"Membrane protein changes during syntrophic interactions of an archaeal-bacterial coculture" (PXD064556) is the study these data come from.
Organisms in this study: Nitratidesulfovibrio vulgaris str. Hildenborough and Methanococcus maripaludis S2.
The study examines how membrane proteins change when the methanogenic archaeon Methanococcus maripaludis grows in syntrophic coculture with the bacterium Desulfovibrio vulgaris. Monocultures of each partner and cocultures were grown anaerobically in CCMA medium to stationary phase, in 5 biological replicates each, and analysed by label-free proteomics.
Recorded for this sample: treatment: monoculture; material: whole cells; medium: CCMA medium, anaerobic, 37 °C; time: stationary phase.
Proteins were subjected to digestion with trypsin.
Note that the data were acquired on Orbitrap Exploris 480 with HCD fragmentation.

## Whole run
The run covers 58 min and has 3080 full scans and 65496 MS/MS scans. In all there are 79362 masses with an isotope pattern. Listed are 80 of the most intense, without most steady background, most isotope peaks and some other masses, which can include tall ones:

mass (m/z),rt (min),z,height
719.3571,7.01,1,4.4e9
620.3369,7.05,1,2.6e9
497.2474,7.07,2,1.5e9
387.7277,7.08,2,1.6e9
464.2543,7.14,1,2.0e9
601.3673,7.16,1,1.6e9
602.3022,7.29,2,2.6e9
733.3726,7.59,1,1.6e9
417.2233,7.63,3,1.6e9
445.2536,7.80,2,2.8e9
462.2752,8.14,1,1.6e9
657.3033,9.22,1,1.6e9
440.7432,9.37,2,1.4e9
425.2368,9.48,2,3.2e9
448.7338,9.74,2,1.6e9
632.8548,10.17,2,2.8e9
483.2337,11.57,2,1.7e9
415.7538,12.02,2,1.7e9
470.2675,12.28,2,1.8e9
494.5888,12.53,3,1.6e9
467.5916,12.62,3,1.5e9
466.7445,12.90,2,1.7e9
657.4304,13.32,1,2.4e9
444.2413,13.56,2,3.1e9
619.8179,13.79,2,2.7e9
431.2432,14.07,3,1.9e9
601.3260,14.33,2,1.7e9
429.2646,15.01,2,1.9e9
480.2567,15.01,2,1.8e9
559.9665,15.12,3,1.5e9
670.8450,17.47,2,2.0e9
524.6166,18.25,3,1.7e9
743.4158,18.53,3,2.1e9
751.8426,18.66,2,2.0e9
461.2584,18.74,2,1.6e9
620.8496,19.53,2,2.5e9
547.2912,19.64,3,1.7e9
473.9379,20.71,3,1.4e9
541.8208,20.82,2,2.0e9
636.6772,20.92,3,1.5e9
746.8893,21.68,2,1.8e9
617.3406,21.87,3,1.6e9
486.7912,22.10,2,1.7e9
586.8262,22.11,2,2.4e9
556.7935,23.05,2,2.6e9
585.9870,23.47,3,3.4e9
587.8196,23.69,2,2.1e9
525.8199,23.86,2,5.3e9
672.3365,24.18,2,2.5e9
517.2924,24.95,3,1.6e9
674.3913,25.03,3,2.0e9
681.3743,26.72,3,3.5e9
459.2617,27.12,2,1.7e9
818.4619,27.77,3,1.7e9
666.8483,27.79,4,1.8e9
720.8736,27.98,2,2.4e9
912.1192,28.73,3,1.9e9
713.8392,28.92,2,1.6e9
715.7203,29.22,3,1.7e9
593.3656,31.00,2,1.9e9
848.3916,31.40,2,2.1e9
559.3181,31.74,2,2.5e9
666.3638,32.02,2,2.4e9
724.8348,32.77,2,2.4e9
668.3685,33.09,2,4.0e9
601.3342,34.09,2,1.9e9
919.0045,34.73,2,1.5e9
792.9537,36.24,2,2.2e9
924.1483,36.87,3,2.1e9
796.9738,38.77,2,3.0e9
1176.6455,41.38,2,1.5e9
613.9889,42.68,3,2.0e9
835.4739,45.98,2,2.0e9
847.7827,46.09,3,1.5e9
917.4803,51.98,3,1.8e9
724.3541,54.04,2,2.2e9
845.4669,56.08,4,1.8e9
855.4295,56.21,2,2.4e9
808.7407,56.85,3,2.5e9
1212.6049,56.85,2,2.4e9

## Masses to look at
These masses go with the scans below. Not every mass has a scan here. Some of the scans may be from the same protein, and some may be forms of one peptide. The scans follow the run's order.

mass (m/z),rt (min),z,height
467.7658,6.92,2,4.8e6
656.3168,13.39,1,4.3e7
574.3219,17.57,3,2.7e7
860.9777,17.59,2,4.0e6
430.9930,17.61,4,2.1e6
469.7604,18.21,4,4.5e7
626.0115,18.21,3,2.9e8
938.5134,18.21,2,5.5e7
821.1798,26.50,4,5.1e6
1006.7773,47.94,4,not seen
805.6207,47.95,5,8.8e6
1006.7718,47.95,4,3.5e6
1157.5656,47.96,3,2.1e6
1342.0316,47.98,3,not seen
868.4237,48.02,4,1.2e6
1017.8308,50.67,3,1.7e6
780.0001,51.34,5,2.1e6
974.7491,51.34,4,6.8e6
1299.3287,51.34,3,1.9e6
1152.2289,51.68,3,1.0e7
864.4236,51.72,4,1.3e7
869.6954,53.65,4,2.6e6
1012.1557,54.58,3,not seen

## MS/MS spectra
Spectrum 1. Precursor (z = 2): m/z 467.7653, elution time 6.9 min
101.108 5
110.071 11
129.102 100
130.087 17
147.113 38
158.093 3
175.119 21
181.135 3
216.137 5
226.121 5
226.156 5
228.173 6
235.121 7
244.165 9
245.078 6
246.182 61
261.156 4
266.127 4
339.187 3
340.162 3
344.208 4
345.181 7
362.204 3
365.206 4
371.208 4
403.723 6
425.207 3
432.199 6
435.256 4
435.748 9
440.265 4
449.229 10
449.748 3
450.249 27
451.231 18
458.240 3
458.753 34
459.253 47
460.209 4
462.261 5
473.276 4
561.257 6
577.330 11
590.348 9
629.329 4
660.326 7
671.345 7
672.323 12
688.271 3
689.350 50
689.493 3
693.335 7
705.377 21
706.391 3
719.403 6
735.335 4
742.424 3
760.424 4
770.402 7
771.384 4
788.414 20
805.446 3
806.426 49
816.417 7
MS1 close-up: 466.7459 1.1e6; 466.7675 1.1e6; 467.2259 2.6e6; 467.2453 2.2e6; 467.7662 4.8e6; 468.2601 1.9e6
Likeliest peptide: KTDKTDVK, secure
From: Small ribosomal subunit protein eS4 (rps4e, P62428)
Fragment matches: [(147.113, "y1"), (246.182, "y2"), (462.261, "y4"), (590.348, "y5"), (705.377, "y6"), (806.426, "y7"), (403.723, "y7^2"), (345.181, "b3"), (473.276, "b4"), (689.350, "b6"), (788.414, "b7"), (129.102, "y1-18"), (130.087, "y1-17"), (228.173, "y2-18"), (671.345, "b6-18"), (672.323, "b6-17"), (770.402, "b7-18"), (771.384, "b7-17"), (101.108, "a1"), (760.424, "a7"), (458.753, "parent-18^2"), (459.253, "parent-17^2")]

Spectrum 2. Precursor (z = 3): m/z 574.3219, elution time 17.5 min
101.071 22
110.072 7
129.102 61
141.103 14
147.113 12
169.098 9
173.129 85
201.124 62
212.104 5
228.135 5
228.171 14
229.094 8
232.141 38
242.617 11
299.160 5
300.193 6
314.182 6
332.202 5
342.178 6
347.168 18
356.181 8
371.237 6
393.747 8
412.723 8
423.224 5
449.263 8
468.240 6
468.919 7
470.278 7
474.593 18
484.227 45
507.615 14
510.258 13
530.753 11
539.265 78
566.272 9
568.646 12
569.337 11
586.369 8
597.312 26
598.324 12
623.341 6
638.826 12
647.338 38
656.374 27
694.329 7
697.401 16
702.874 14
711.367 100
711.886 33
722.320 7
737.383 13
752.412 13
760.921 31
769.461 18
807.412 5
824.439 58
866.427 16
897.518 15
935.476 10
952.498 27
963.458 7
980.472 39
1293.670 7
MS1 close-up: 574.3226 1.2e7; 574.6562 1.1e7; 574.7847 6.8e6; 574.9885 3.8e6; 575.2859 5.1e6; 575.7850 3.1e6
Likeliest peptide: TVVKGGNIQLNLHDGR, secure
From: Small ribosomal subunit protein eS4 (rps4e, P62428)
Fragment matches: [(232.141, "y2"), (347.168, "y3"), (484.227, "y4"), (242.617, "y4^2"), (597.312, "y5"), (299.160, "y5^2"), (356.181, "y6^2"), (824.439, "y7"), (412.723, "y7^2"), (952.498, "y8"), (1293.670, "y12"), (647.338, "y12^2"), (474.593, "y13^3"), (760.921, "y14^2"), (507.615, "y14^3"), (201.124, "b2"), (300.193, "b3"), (656.374, "b7"), (769.461, "b8"), (897.518, "b9"), (449.263, "b9^2"), (694.329, "y6-17"), (807.412, "y7-17"), (935.476, "y8-17"), (468.240, "y8-17^2"), (638.826, "y12-17^2"), (702.874, "y13-17^2"), (752.412, "y14-17^2"), (173.129, "a2"), (568.646, "parent-17^3"), (228.135, "int. NI"), (228.171, "int. VK"), (229.094, "int. GGN"), (342.178, "int. GGNI"), (101.071, "imm(Q)"), (110.072, "imm(H)")]
Probable second peptide in the scan: APNENISFEK, 2+, precursor 574.79. Ions: y1 147.113, b2 169.098, y3 423.224, y4 510.258, y5 623.341, y6 737.383, y7 866.427, y8 980.472

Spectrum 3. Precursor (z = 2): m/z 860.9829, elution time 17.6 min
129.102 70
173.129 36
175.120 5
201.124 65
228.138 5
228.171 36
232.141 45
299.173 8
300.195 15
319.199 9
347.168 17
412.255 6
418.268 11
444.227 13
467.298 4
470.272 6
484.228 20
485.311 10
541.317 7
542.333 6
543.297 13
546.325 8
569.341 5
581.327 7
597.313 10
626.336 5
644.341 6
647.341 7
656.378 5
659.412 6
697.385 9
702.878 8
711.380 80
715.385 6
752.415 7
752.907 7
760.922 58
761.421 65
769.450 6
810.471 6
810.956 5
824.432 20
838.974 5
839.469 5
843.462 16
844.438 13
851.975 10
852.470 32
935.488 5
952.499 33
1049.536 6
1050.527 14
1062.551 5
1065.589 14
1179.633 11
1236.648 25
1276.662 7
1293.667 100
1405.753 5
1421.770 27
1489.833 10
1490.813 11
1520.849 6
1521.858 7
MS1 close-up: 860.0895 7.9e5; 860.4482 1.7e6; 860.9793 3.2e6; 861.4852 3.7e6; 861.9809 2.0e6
The same neutral mass as scan 2, in a different charge state and at about the same time. The peaks in common include scan 2's y3, y4, y5, y7, y8, y12, y12^2 and y14^2.
Likeliest peptide: TVVKGGNIQLNLHDGR, secure
From: Small ribosomal subunit protein eS4 (rps4e, P62428)
Fragment matches: [(175.120, "y1"), (232.141, "y2"), (347.168, "y3"), (484.228, "y4"), (597.313, "y5"), (824.432, "y7"), (952.499, "y8"), (1065.589, "y9"), (1179.633, "y10"), (1236.648, "y11"), (1293.667, "y12"), (647.341, "y12^2"), (1421.770, "y13"), (711.380, "y13^2"), (1520.849, "y14"), (760.922, "y14^2"), (201.124, "b2"), (300.195, "b3"), (485.311, "b5"), (542.333, "b6"), (656.378, "b7"), (769.450, "b8"), (1489.833, "b14"), (935.488, "y8-17"), (1276.662, "y12-17"), (702.878, "y13-17^2"), (752.415, "y14-17^2"), (467.298, "b5-18"), (173.129, "a2"), (851.975, "parent-18^2"), (852.470, "parent-17^2"), (228.171, "int. VK"), (761.421, "y14^2+i"), (1521.858, "y14+i")]

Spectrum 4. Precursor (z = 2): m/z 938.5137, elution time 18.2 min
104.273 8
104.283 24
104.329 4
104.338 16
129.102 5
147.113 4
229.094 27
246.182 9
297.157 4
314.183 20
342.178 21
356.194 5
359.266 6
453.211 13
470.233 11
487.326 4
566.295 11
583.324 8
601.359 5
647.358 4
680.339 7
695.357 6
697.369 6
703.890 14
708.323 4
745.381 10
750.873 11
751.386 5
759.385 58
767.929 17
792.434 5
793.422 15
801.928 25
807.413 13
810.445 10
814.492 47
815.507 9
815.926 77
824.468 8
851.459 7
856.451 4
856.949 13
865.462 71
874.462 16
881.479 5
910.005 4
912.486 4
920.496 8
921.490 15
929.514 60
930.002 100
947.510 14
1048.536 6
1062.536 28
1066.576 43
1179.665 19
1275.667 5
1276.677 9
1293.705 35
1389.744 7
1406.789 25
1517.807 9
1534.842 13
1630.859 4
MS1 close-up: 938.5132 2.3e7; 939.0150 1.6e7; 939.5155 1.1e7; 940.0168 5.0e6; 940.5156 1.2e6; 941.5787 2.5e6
Likeliest peptide: GGNIQLNLHDGRNQIVK, secure
From: Small ribosomal subunit protein eS4 (rps4e, P62428)
Fragment matches: [(147.113, "y1"), (246.182, "y2"), (359.266, "y3"), (487.326, "y4"), (814.492, "y7"), (929.514, "y8"), (1066.576, "y9"), (1179.665, "y10"), (1293.705, "y11"), (647.358, "y11^2"), (1406.789, "y12"), (703.890, "y12^2"), (1534.842, "y13"), (767.929, "y13^2"), (824.468, "y14^2"), (910.005, "y16^2"), (229.094, "b3"), (342.178, "b4"), (470.233, "b5"), (583.324, "b6"), (697.369, "b7"), (810.445, "b8"), (947.510, "b9"), (1062.536, "b10"), (1275.667, "b12"), (695.357, "b13^2"), (759.385, "b14^2"), (1630.859, "b15"), (815.926, "b15^2"), (865.462, "b16^2"), (129.102, "y1-18"), (912.486, "y8-17"), (1276.677, "y11-17"), (1517.807, "y13-17"), (453.211, "b5-17"), (566.295, "b6-17"), (680.339, "b7-17"), (792.434, "b8-18"), (793.422, "b8-17"), (750.873, "b14-17^2"), (807.413, "b15-17^2"), (856.451, "b16-18^2"), (856.949, "b16-17^2"), (314.183, "a4"), (930.002, "parent-17^2"), (356.194, "int. NIQ")]

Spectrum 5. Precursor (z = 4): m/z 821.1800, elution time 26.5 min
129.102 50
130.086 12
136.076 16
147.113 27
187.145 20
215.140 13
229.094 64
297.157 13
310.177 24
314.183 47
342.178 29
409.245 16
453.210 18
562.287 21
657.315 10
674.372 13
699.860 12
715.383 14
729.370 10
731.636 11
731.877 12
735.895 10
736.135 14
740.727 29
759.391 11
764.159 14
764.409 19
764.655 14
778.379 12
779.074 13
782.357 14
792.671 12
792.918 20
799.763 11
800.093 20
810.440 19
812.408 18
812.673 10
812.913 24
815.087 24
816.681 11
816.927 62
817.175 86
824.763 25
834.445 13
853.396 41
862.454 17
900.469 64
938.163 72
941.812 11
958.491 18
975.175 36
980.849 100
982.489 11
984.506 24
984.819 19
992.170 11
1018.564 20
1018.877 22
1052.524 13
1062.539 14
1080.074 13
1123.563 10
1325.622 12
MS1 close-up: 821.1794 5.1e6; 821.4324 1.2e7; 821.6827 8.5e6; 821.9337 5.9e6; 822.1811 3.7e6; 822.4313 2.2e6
Against scan 4, this peptide measures about 1405.68 Da heavier. Recurring here: scan 4's b3, b4, b8, b10, b14^2 and y1.
Likeliest peptide: GGNIQLNLHDGRNQIVKVSDAAKAEEDVYK, secure
From: Small ribosomal subunit protein eS4 (rps4e, P62428)
Fragment matches: [(147.113, "y1"), (310.177, "y2"), (409.245, "y3"), (782.357, "y6"), (853.396, "y7"), (1052.524, "y9"), (1123.563, "y10"), (562.287, "y10^2"), (1325.622, "y12"), (740.727, "y20^3"), (779.074, "y21^3"), (824.763, "y22^3"), (862.454, "y23^3"), (900.469, "y24^3"), (938.163, "y25^3"), (980.849, "y26^3"), (764.159, "y27^4"), (792.671, "y28^4"), (229.094, "b3"), (342.178, "b4"), (810.440, "b8"), (1062.539, "b10"), (759.391, "b14^2"), (1080.074, "b20^2"), (958.491, "b27^3"), (129.102, "y1-18"), (130.086, "y1-17"), (453.210, "b5-17"), (314.183, "a4"), (816.681, "parent-18^4"), (816.927, "parent-17^4"), (136.076, "imm(Y)"), (764.409, "y27^4+i"), (764.655, "y27^4+2i"), (792.918, "y28^4+i"), (817.175, "parent-17^4+i")]

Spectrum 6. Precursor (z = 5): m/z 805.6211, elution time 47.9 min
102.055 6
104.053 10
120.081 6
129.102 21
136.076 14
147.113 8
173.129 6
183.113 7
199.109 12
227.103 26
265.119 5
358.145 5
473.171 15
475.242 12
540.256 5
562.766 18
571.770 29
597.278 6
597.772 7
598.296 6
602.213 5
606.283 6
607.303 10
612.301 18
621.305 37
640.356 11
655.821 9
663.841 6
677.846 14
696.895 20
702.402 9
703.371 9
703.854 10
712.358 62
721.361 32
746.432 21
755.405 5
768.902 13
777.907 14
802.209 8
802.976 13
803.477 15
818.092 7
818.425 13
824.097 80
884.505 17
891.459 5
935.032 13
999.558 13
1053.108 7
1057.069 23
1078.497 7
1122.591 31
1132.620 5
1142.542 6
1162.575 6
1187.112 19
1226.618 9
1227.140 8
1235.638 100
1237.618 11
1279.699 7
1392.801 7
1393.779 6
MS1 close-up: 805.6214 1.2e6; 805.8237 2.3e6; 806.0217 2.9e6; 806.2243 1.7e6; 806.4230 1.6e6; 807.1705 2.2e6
Likeliest peptide: EYKHPAGLMDVLSIPEMDETYLVLFDESGRISLKK, secure
From: Small ribosomal subunit protein eS4 (rps4e, P62428)
Fragment matches: [(147.113, "y1"), (1132.620, "y10"), (1279.699, "y11"), (640.356, "y11^2"), (1392.801, "y12"), (696.895, "y12^2"), (746.432, "y13^2"), (802.976, "y14^2"), (884.505, "y15^2"), (935.032, "y16^2"), (999.558, "y17^2"), (1057.069, "y18^2"), (1122.591, "y19^2"), (1187.112, "y20^2"), (1235.638, "y21^2"), (824.097, "y21^3"), (1142.542, "b10"), (571.770, "b10^2"), (621.305, "b11^2"), (677.846, "b12^2"), (721.361, "b13^2"), (777.907, "b14^2"), (1078.497, "b19^2"), (129.102, "y1-18"), (1226.618, "y21-18^2"), (1227.140, "y21-17^2"), (540.256, "b4-18"), (562.766, "b10-18^2"), (612.301, "b11-18^2"), (712.358, "b13-18^2"), (768.902, "b14-18^2"), (102.055, "a1"), (265.119, "a2"), (802.209, "parent-17^5"), (199.109, "int. PE-28"), (227.103, "int. PE"), (358.145, "int. PEM"), (473.171, "int. PEMD"), (602.213, "int. PEMDE"), (104.053, "imm(M)"), (120.081, "imm(F)"), (136.076, "imm(Y)"), (803.477, "y14^2+i")]

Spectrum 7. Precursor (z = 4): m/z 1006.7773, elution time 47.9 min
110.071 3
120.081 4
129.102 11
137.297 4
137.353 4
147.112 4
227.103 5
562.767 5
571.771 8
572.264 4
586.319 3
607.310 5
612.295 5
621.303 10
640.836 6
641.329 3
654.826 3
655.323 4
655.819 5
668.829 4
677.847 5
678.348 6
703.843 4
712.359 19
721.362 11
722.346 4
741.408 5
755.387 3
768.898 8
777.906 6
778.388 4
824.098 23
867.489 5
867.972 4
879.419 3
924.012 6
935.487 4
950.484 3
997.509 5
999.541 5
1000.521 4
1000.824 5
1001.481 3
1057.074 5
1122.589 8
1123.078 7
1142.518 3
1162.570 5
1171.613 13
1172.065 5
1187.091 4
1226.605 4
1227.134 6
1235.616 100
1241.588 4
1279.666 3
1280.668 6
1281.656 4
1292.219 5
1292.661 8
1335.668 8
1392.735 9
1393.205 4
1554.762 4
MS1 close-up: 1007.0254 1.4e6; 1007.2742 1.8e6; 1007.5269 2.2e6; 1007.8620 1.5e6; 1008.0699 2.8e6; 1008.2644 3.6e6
The same neutral mass as scan 6, in a different charge state and at about the same time. Recurring here: scan 6's b14^2, y1, y17^2, y18^2, y19^2, y20^2, y21^2 and y21^3.
Likeliest peptide: EYKHPAGLMDVLSIPEMDETYLVLFDESGRISLKK, probable
From: Small ribosomal subunit protein eS4 (rps4e, P62428)
Fragment matches: [(147.112, "y1"), (999.541, "y17^2"), (1057.074, "y18^2"), (1122.589, "y19^2"), (1187.091, "y20^2"), (1235.616, "y21^2"), (824.098, "y21^3"), (1335.668, "y23^2"), (655.323, "b5"), (1142.518, "b10"), (571.771, "b10^2"), (1241.588, "b11"), (621.303, "b11^2"), (677.847, "b12^2"), (721.362, "b13^2"), (777.906, "b14^2"), (129.102, "y1-18"), (1226.605, "y21-18^2"), (1227.134, "y21-17^2"), (879.419, "b8-17"), (562.767, "b10-18^2"), (612.295, "b11-18^2"), (668.829, "b12-18^2"), (712.359, "b13-18^2"), (768.898, "b14-18^2"), (227.103, "int. PE"), (110.071, "imm(H)"), (120.081, "imm(F)"), (678.348, "b12^2+i")]

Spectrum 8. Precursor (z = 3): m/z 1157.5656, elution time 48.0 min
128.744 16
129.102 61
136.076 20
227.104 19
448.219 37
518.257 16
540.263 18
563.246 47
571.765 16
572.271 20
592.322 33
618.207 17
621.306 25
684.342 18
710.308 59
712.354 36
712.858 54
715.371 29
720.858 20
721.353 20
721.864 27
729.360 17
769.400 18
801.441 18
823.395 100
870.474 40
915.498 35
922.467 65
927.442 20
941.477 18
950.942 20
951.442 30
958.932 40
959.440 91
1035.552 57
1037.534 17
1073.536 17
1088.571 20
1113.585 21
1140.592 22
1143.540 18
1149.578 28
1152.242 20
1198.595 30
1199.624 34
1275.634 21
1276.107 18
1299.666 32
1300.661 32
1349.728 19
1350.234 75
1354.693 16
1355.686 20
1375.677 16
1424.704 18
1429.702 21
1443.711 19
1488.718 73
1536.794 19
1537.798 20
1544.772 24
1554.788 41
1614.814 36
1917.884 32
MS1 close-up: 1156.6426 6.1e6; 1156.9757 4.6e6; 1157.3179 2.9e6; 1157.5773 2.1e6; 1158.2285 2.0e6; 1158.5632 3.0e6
Relative to scan 6, the neutral mass is about 553.39 Da lighter. Shared peaks include that scan's b10^2, b11^2 and b13^2. Moved by the same mass, divided by the ion's charge: that scan's y21^2 to 958.932 (y16^2 here).
Likeliest peptide: EYKHPAGLMDVLSIPEM[Oxidation]DETYLVLFDESGR, probable
From: Small ribosomal subunit protein eS4 (rps4e, P62428)
Fragment matches: [(448.219, "y4"), (563.246, "y5"), (710.308, "y6"), (823.395, "y7"), (922.467, "y8"), (1035.552, "y9"), (1198.595, "y10"), (1299.666, "y11"), (958.932, "y16^2"), (571.765, "b10^2"), (621.306, "b11^2"), (1354.693, "b12"), (721.353, "b13^2"), (1554.788, "b14"), (540.263, "b4-18"), (1424.704, "b13-17"), (712.354, "b13-18^2"), (712.858, "b13-17^2"), (1536.794, "b14-18"), (1537.798, "b14-17"), (769.400, "b14-17^2"), (227.104, "int. PE"), (618.207, "int. PEM[Oxidation]DE"), (136.076, "imm(Y)"), (572.271, "b10^2+i"), (959.440, "y16^2+i"), (1300.661, "y11+i"), (1355.686, "b12+i")]

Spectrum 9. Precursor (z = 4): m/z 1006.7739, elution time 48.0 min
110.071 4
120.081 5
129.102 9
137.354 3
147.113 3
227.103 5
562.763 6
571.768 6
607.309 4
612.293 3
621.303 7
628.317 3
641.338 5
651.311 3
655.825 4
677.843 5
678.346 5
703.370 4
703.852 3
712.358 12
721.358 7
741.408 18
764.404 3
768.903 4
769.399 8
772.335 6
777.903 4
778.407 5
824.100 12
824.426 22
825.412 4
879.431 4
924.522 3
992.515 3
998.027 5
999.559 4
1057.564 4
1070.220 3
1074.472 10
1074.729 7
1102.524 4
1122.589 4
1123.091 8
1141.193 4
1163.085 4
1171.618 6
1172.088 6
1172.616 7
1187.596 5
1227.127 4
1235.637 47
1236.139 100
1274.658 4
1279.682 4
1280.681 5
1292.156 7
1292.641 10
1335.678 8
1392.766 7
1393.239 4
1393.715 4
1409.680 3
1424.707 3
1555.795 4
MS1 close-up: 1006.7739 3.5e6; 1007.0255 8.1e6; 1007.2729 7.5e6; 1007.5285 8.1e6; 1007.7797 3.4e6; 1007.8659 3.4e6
The same neutral mass as scan 6, at another charge and at about the same time. Shared peaks include scan 6's b13^2, b14^2, y1, y11, y17^2, y19^2, y21^2 and y21^3.
Likeliest peptide: EYKHPAGLMDVLSIPEMDETYLVLFDESGRISLKK, probable
From: Small ribosomal subunit protein eS4 (rps4e, P62428)
Fragment matches: [(147.113, "y1"), (1279.682, "y11"), (1392.766, "y12"), (999.559, "y17^2"), (1122.589, "y19^2"), (1235.637, "y21^2"), (824.100, "y21^3"), (1292.156, "y22^2"), (1335.678, "y23^2"), (571.768, "b10^2"), (621.303, "b11^2"), (677.843, "b12^2"), (721.358, "b13^2"), (777.903, "b14^2"), (129.102, "y1-18"), (1227.127, "y21-17^2"), (1555.795, "y27-18^2"), (879.431, "b8-17"), (562.763, "b10-18^2"), (612.293, "b11-18^2"), (1424.707, "b13-17"), (712.358, "b13-18^2"), (768.903, "b14-18^2"), (769.399, "b14-17^2"), (110.071, "imm(H)"), (120.081, "imm(F)"), (678.346, "b12^2+i"), (778.407, "b14^2+i"), (1123.091, "y19^2+i"), (1236.139, "y21^2+i"), (1280.681, "y11+i")]

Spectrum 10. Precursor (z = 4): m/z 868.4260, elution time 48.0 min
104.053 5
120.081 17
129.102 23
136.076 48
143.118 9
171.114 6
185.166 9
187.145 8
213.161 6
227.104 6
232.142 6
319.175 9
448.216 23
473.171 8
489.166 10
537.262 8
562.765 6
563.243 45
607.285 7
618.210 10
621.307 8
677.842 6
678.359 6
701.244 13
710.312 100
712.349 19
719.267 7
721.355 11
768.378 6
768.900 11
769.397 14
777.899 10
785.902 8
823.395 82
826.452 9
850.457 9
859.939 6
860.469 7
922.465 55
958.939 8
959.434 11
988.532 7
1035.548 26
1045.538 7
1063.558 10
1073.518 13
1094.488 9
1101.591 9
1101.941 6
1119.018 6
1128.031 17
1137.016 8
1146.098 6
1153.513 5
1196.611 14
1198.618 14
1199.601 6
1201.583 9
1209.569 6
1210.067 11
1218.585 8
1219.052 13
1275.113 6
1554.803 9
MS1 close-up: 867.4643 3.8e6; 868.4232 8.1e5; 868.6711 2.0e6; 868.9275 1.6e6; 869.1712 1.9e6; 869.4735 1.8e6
Same neutral mass as scan 8, at another charge and at about the same time. Shared peaks include scan 8's y4, y5, y6, y7, y8, y9, y10 and y16^2.
Likeliest peptide: EYKHPAGLMDVLSIPEM[Oxidation]DETYLVLFDESGR, probable
From: Small ribosomal subunit protein eS4 (rps4e, P62428)
Fragment matches: [(232.142, "y2"), (319.175, "y3"), (448.216, "y4"), (563.243, "y5"), (710.312, "y6"), (823.395, "y7"), (922.465, "y8"), (1035.548, "y9"), (1198.618, "y10"), (958.939, "y16^2"), (621.307, "b11^2"), (677.842, "b12^2"), (721.355, "b13^2"), (1554.803, "b14"), (777.899, "b14^2"), (1137.016, "b20^2"), (1275.113, "b22^2"), (562.765, "b10-18^2"), (712.349, "b13-18^2"), (768.900, "b14-18^2"), (769.397, "b14-17^2"), (1128.031, "b20-18^2"), (1209.569, "b21-18^2"), (1210.067, "b21-17^2"), (143.118, "int. GL-28"), (171.114, "int. GL"), (185.166, "int. VL-28"), (213.161, "int. VL"), (227.104, "int. PE"), (489.166, "int. PEM[Oxidation]D"), (618.210, "int. PEM[Oxidation]DE"), (104.053, "imm(M)"), (120.081, "imm(F)"), (136.076, "imm(Y)"), (959.434, "y16^2+i")]

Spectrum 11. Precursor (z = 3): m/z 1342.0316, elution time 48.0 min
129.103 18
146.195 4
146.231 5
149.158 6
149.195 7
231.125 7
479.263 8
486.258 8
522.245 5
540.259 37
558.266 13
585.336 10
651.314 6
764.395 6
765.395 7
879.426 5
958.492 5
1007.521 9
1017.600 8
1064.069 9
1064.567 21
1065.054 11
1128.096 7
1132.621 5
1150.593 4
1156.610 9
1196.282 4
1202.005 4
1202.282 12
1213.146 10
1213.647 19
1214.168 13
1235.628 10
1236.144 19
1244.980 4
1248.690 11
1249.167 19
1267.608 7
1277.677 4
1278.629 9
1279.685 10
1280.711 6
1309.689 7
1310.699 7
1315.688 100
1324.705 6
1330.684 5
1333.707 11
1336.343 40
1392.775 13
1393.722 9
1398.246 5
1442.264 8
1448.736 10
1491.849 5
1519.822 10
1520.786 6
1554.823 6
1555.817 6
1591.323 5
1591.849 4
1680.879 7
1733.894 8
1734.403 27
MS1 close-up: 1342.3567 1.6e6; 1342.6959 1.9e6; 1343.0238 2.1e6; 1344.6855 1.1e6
Same neutral mass as scan 6, in a different charge state and at about the same time. Recurring here: that scan's y10, y11, y12 and y21^2.
Likeliest peptide: EYKHPAGLMDVLSIPEMDETYLVLFDESGRISLKK, uncertain
From: Small ribosomal subunit protein eS4 (rps4e, P62428), if the peptide is right
Fragment matches: [(1017.600, "y9"), (1132.621, "y10"), (1279.685, "y11"), (1392.775, "y12"), (1491.849, "y13"), (1235.628, "y21^2"), (1733.894, "y31^2"), (558.266, "b4"), (129.103, "y1-18"), (1555.817, "y27-18^2"), (540.259, "b4-18"), (879.426, "b8-17"), (1336.343, "parent-17^3"), (1734.403, "y31^2+i")]

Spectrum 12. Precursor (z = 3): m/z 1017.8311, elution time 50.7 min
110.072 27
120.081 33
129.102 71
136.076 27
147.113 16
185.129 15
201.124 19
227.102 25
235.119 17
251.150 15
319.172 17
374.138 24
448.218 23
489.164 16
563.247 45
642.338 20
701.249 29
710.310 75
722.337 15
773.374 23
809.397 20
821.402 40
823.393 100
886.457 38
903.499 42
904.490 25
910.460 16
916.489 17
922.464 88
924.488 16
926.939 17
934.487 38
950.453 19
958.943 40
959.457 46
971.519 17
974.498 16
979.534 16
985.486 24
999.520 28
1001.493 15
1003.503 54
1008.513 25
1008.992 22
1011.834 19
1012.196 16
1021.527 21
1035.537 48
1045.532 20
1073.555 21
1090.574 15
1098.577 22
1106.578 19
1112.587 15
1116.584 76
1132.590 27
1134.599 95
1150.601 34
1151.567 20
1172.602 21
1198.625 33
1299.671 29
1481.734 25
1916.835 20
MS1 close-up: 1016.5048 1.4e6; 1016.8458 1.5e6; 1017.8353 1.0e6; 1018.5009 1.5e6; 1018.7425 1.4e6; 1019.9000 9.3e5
Likeliest peptide: HPAGLMDVLSIPEM[Oxidation]DETYLVLFDESGR via the M+1 peak, probable / HPAGLMDVLSIP[Oxidation]EMDETYLVLFDESGR via the M+1 peak, outside chance
From: Small ribosomal subunit protein eS4 (rps4e, P62428)
Fragment matches (best match): [(319.172, "y3"), (448.218, "y4"), (563.247, "y5"), (710.310, "y6"), (823.393, "y7"), (922.464, "y8"), (1035.537, "y9"), (1198.625, "y10"), (1299.671, "y11"), (1916.835, "y16"), (958.943, "y16^2"), (235.119, "b2"), (722.337, "b7"), (821.402, "b8"), (934.487, "b9"), (1021.527, "b10"), (1134.599, "b11"), (926.939, "b17^2"), (916.489, "b9-18"), (1003.503, "b10-18"), (1116.584, "b11-18"), (1011.834, "parent-17^3"), (201.124, "int. LS"), (227.102, "int. PE"), (374.138, "int. PEM[Oxidation]"), (489.164, "int. PEM[Oxidation]D"), (110.072, "imm(H)"), (120.081, "imm(F)"), (136.076, "imm(Y)")]

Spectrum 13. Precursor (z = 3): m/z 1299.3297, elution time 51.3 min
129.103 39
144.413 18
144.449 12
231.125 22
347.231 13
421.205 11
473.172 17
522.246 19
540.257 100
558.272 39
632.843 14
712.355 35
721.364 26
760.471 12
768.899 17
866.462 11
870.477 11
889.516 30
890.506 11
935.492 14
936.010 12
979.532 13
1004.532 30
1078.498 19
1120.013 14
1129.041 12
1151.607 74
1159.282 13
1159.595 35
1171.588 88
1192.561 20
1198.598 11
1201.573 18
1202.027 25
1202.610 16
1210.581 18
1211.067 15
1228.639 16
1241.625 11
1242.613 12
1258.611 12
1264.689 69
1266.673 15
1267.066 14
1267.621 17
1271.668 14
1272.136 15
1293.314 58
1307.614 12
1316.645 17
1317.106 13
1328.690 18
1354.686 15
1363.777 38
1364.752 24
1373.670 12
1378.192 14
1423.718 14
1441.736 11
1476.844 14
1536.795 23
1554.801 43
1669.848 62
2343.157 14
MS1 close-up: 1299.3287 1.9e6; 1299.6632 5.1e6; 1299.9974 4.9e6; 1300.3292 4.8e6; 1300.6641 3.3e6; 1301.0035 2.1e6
Compared with scan 9, the neutral mass is about 128.10 Da lighter. Recurring here: scan 9's b13^2. Moved by the same mass, divided by the ion's charge: that scan's y11 to 1151.607 (y10 here), y12 to 1264.689 (y11 here), y17^2 to 935.492 (y16^2 here), y21^2 to 1171.588 (y20^2 here).
Likeliest peptide: EYKHPAGLMDVLSIPEMDETYLVLFDESGRISLK, probable
From: Small ribosomal subunit protein eS4 (rps4e, P62428)
Fragment matches: [(347.231, "y3"), (760.471, "y7"), (889.516, "y8"), (1004.532, "y9"), (1151.607, "y10"), (1264.689, "y11"), (632.843, "y11^2"), (1363.777, "y12"), (1476.844, "y13"), (935.492, "y16^2"), (1171.588, "y20^2"), (1669.848, "y30^2"), (421.205, "b3"), (558.272, "b4"), (1354.686, "b12"), (1441.736, "b13"), (721.364, "b13^2"), (1554.801, "b14"), (1078.498, "b19^2"), (1129.041, "b20^2"), (1210.581, "b21^2"), (1316.645, "b23^2"), (129.103, "y1-18"), (540.257, "b4-18"), (1423.718, "b13-18"), (712.355, "b13-18^2"), (1536.795, "b14-18"), (768.899, "b14-18^2"), (1120.013, "b20-18^2"), (1201.573, "b21-18^2"), (1202.027, "b21-17^2"), (1258.611, "b22-17^2"), (1307.614, "b23-18^2"), (1293.314, "parent-18^3"), (473.172, "int. PEMD")]

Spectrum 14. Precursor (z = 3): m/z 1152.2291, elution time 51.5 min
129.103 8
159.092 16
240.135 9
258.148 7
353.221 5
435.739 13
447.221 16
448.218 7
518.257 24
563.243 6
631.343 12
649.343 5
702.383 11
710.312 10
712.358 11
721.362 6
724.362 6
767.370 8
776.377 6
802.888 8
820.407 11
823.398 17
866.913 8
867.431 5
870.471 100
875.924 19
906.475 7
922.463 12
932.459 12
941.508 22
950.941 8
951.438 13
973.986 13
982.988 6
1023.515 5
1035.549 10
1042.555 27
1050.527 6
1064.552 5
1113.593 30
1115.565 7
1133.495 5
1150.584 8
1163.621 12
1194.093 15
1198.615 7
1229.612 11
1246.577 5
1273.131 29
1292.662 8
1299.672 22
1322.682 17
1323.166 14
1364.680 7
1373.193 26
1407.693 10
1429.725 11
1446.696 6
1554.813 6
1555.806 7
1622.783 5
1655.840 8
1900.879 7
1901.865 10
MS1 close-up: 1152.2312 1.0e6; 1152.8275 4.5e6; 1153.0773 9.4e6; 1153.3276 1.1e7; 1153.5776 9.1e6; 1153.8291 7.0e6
Compared with scan 10, this peptide measures about 16.01 Da lighter. Shared peaks include that scan's b14, y4, y5, y6, y7, y8, y9 and y10. Moved by the same mass, divided by the ion's charge: that scan's y16^2 to 950.941.
Likeliest peptide: EYKHPAGLMDVLSIPEMDETYLVLFDESGR, probable
From: Small ribosomal subunit protein eS4 (rps4e, P62428)
Fragment matches: [(448.218, "y4"), (563.243, "y5"), (710.312, "y6"), (823.398, "y7"), (922.463, "y8"), (1035.549, "y9"), (1198.615, "y10"), (1299.672, "y11"), (1900.879, "y16"), (950.941, "y16^2"), (721.362, "b13^2"), (1554.813, "b14"), (1373.193, "b24^2"), (1446.696, "b25^2"), (712.358, "b13-18^2"), (1364.680, "b24-17^2"), (951.438, "y16^2+i"), (1555.806, "b14+i")]

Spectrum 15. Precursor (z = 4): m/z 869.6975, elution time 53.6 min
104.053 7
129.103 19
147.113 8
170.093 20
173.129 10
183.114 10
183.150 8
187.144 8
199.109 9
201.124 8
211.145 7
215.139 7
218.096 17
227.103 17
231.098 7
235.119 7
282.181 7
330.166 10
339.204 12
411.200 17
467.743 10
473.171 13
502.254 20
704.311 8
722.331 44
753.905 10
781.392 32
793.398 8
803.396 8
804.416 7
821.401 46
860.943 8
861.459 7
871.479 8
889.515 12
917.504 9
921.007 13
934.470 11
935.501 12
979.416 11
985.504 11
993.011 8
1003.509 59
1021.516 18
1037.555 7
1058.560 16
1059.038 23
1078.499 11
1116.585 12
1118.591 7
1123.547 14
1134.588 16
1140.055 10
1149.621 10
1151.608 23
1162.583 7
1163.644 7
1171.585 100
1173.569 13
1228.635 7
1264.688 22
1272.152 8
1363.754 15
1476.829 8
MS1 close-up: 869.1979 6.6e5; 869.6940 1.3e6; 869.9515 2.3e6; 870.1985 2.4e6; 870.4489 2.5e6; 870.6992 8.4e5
Relative to scan 13, this peptide measures about 420.21 Da lighter. Recurring here: scan 13's y8, y10, y11, y12, y13, y16^2 and y20^2. Shifted by that mass: that scan's b12 to 934.470 (b9 here), b13 to 1021.516 (b10 here), b14 to 1134.588 (b11 here).
Likeliest peptide: HPAGLMDVLSIPEMDETYLVLFDESGRISLK, probable
From: Small ribosomal subunit protein eS4 (rps4e, P62428)
Fragment matches: [(147.113, "y1"), (889.515, "y8"), (1151.608, "y10"), (1264.688, "y11"), (1363.754, "y12"), (1476.829, "y13"), (935.501, "y16^2"), (993.011, "y17^2"), (1171.585, "y20^2"), (781.392, "y20^3"), (235.119, "b2"), (722.331, "b7"), (821.401, "b8"), (411.200, "b8^2"), (934.470, "b9"), (467.743, "b9^2"), (1021.516, "b10"), (1134.588, "b11"), (129.103, "y1-18"), (1162.583, "y20-18^2"), (704.311, "b7-18"), (803.396, "b8-18"), (1003.509, "b10-18"), (502.254, "b10-18^2"), (1116.585, "b11-18"), (793.398, "a8"), (173.129, "int. LS-28"), (183.114, "int. LS-18"), (183.150, "int. IP-28"), (199.109, "int. PE-28"), (201.124, "int. LS"), (211.145, "int. IP"), (227.103, "int. PE"), (231.098, "int. ET"), (339.204, "int. PAGL"), (473.171, "int. PEMD"), (104.053, "imm(M)")]

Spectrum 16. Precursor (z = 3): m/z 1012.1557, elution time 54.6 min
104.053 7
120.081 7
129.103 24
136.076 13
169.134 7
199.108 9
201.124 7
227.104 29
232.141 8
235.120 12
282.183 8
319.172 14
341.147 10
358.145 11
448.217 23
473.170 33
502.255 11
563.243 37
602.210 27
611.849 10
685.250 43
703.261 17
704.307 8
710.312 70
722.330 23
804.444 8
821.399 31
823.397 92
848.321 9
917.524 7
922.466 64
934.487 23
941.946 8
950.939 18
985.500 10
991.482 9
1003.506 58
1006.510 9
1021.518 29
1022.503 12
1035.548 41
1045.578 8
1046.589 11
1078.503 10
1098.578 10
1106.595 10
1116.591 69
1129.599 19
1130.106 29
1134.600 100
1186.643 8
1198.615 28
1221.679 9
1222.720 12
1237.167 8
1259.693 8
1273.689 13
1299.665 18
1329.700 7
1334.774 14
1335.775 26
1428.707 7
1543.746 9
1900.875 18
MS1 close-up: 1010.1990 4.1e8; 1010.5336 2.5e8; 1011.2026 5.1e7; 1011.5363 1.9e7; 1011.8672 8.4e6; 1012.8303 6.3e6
Against scan 14, this peptide measures about 420.22 Da lighter. Recurring here: scan 14's y6, y7, y8, y9, y10, y11, y16 and y16^2. Moved by the same mass: scan 14's b14 to 1134.600 (b11 here).
Likeliest peptide: HPAGLMDVLSIPEMDETYLVLFDESGR, secure
From: Small ribosomal subunit protein eS4 (rps4e, P62428)
Fragment matches: [(232.141, "y2"), (319.172, "y3"), (448.217, "y4"), (563.243, "y5"), (710.312, "y6"), (823.397, "y7"), (922.466, "y8"), (1035.548, "y9"), (1198.615, "y10"), (1299.665, "y11"), (1428.707, "y12"), (1543.746, "y13"), (1900.875, "y16"), (950.939, "y16^2"), (235.120, "b2"), (722.330, "b7"), (821.399, "b8"), (934.487, "b9"), (1021.518, "b10"), (1134.600, "b11"), (1003.506, "b10-18"), (502.255, "b10-18^2"), (1116.591, "b11-18"), (199.108, "int. PE-28"), (201.124, "int. LS"), (227.104, "int. PE"), (358.145, "int. PEM"), (473.170, "int. PEMD"), (602.210, "int. PEMDE"), (703.261, "int. PEMDET"), (104.053, "imm(M)"), (120.081, "imm(F)"), (136.076, "imm(Y)")]

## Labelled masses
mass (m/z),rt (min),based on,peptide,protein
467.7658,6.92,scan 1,KTDKTDVK,rps4e
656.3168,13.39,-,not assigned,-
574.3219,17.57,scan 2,TVVKGGNIQLNLHDGR,rps4e
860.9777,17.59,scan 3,TVVKGGNIQLNLHDGR,rps4e
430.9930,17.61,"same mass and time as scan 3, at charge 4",TVVKGGNIQLNLHDGR,rps4e
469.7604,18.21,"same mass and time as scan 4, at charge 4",GGNIQLNLHDGRNQIVK,rps4e
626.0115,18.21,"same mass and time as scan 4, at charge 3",GGNIQLNLHDGRNQIVK,rps4e
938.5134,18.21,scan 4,GGNIQLNLHDGRNQIVK,rps4e
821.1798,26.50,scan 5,GGNIQLNLHDGRNQIVKVSDAAKAEEDVYK,rps4e
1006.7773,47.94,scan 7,EYKHPAGLMDVLSIPEMDETYLVLFDESGRISLKK,rps4e
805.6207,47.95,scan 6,EYKHPAGLMDVLSIPEMDETYLVLFDESGRISLKK,rps4e
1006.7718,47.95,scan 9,EYKHPAGLMDVLSIPEMDETYLVLFDESGRISLKK,rps4e
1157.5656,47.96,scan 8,EYKHPAGLMDVLSIPEM[Oxidation]DETYLVLFDESGR,rps4e
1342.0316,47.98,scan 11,EYKHPAGLMDVLSIPEMDETYLVLFDESGRISLKK (uncertain),"rps4e, if the peptide is right"
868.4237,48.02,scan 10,EYKHPAGLMDVLSIPEM[Oxidation]DETYLVLFDESGR,rps4e
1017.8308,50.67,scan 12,HPAGLMDVLSIPEM[Oxidation]DETYLVLFDESGR via the M+1 peak (site uncertain),rps4e
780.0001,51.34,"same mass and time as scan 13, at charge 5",EYKHPAGLMDVLSIPEMDETYLVLFDESGRISLK,rps4e
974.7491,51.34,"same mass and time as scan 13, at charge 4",EYKHPAGLMDVLSIPEMDETYLVLFDESGRISLK,rps4e
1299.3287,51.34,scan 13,EYKHPAGLMDVLSIPEMDETYLVLFDESGRISLK,rps4e
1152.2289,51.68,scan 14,EYKHPAGLMDVLSIPEMDETYLVLFDESGR,rps4e
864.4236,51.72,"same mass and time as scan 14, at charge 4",EYKHPAGLMDVLSIPEMDETYLVLFDESGR,rps4e
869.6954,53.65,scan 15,HPAGLMDVLSIPEMDETYLVLFDESGRISLK,rps4e
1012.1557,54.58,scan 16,HPAGLMDVLSIPEMDETYLVLFDESGR,rps4e

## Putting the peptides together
- Scans 1, 2, 3, 4, 5, 6, 7, 8, 9, 10, 12, 13, 14, 15 and 16: 9 peptides of Small ribosomal subunit protein eS4 (rps4e, P62428). These scans cover residues 80-121 and 129-162 of its 244 residues. Scan 11 may belong here too.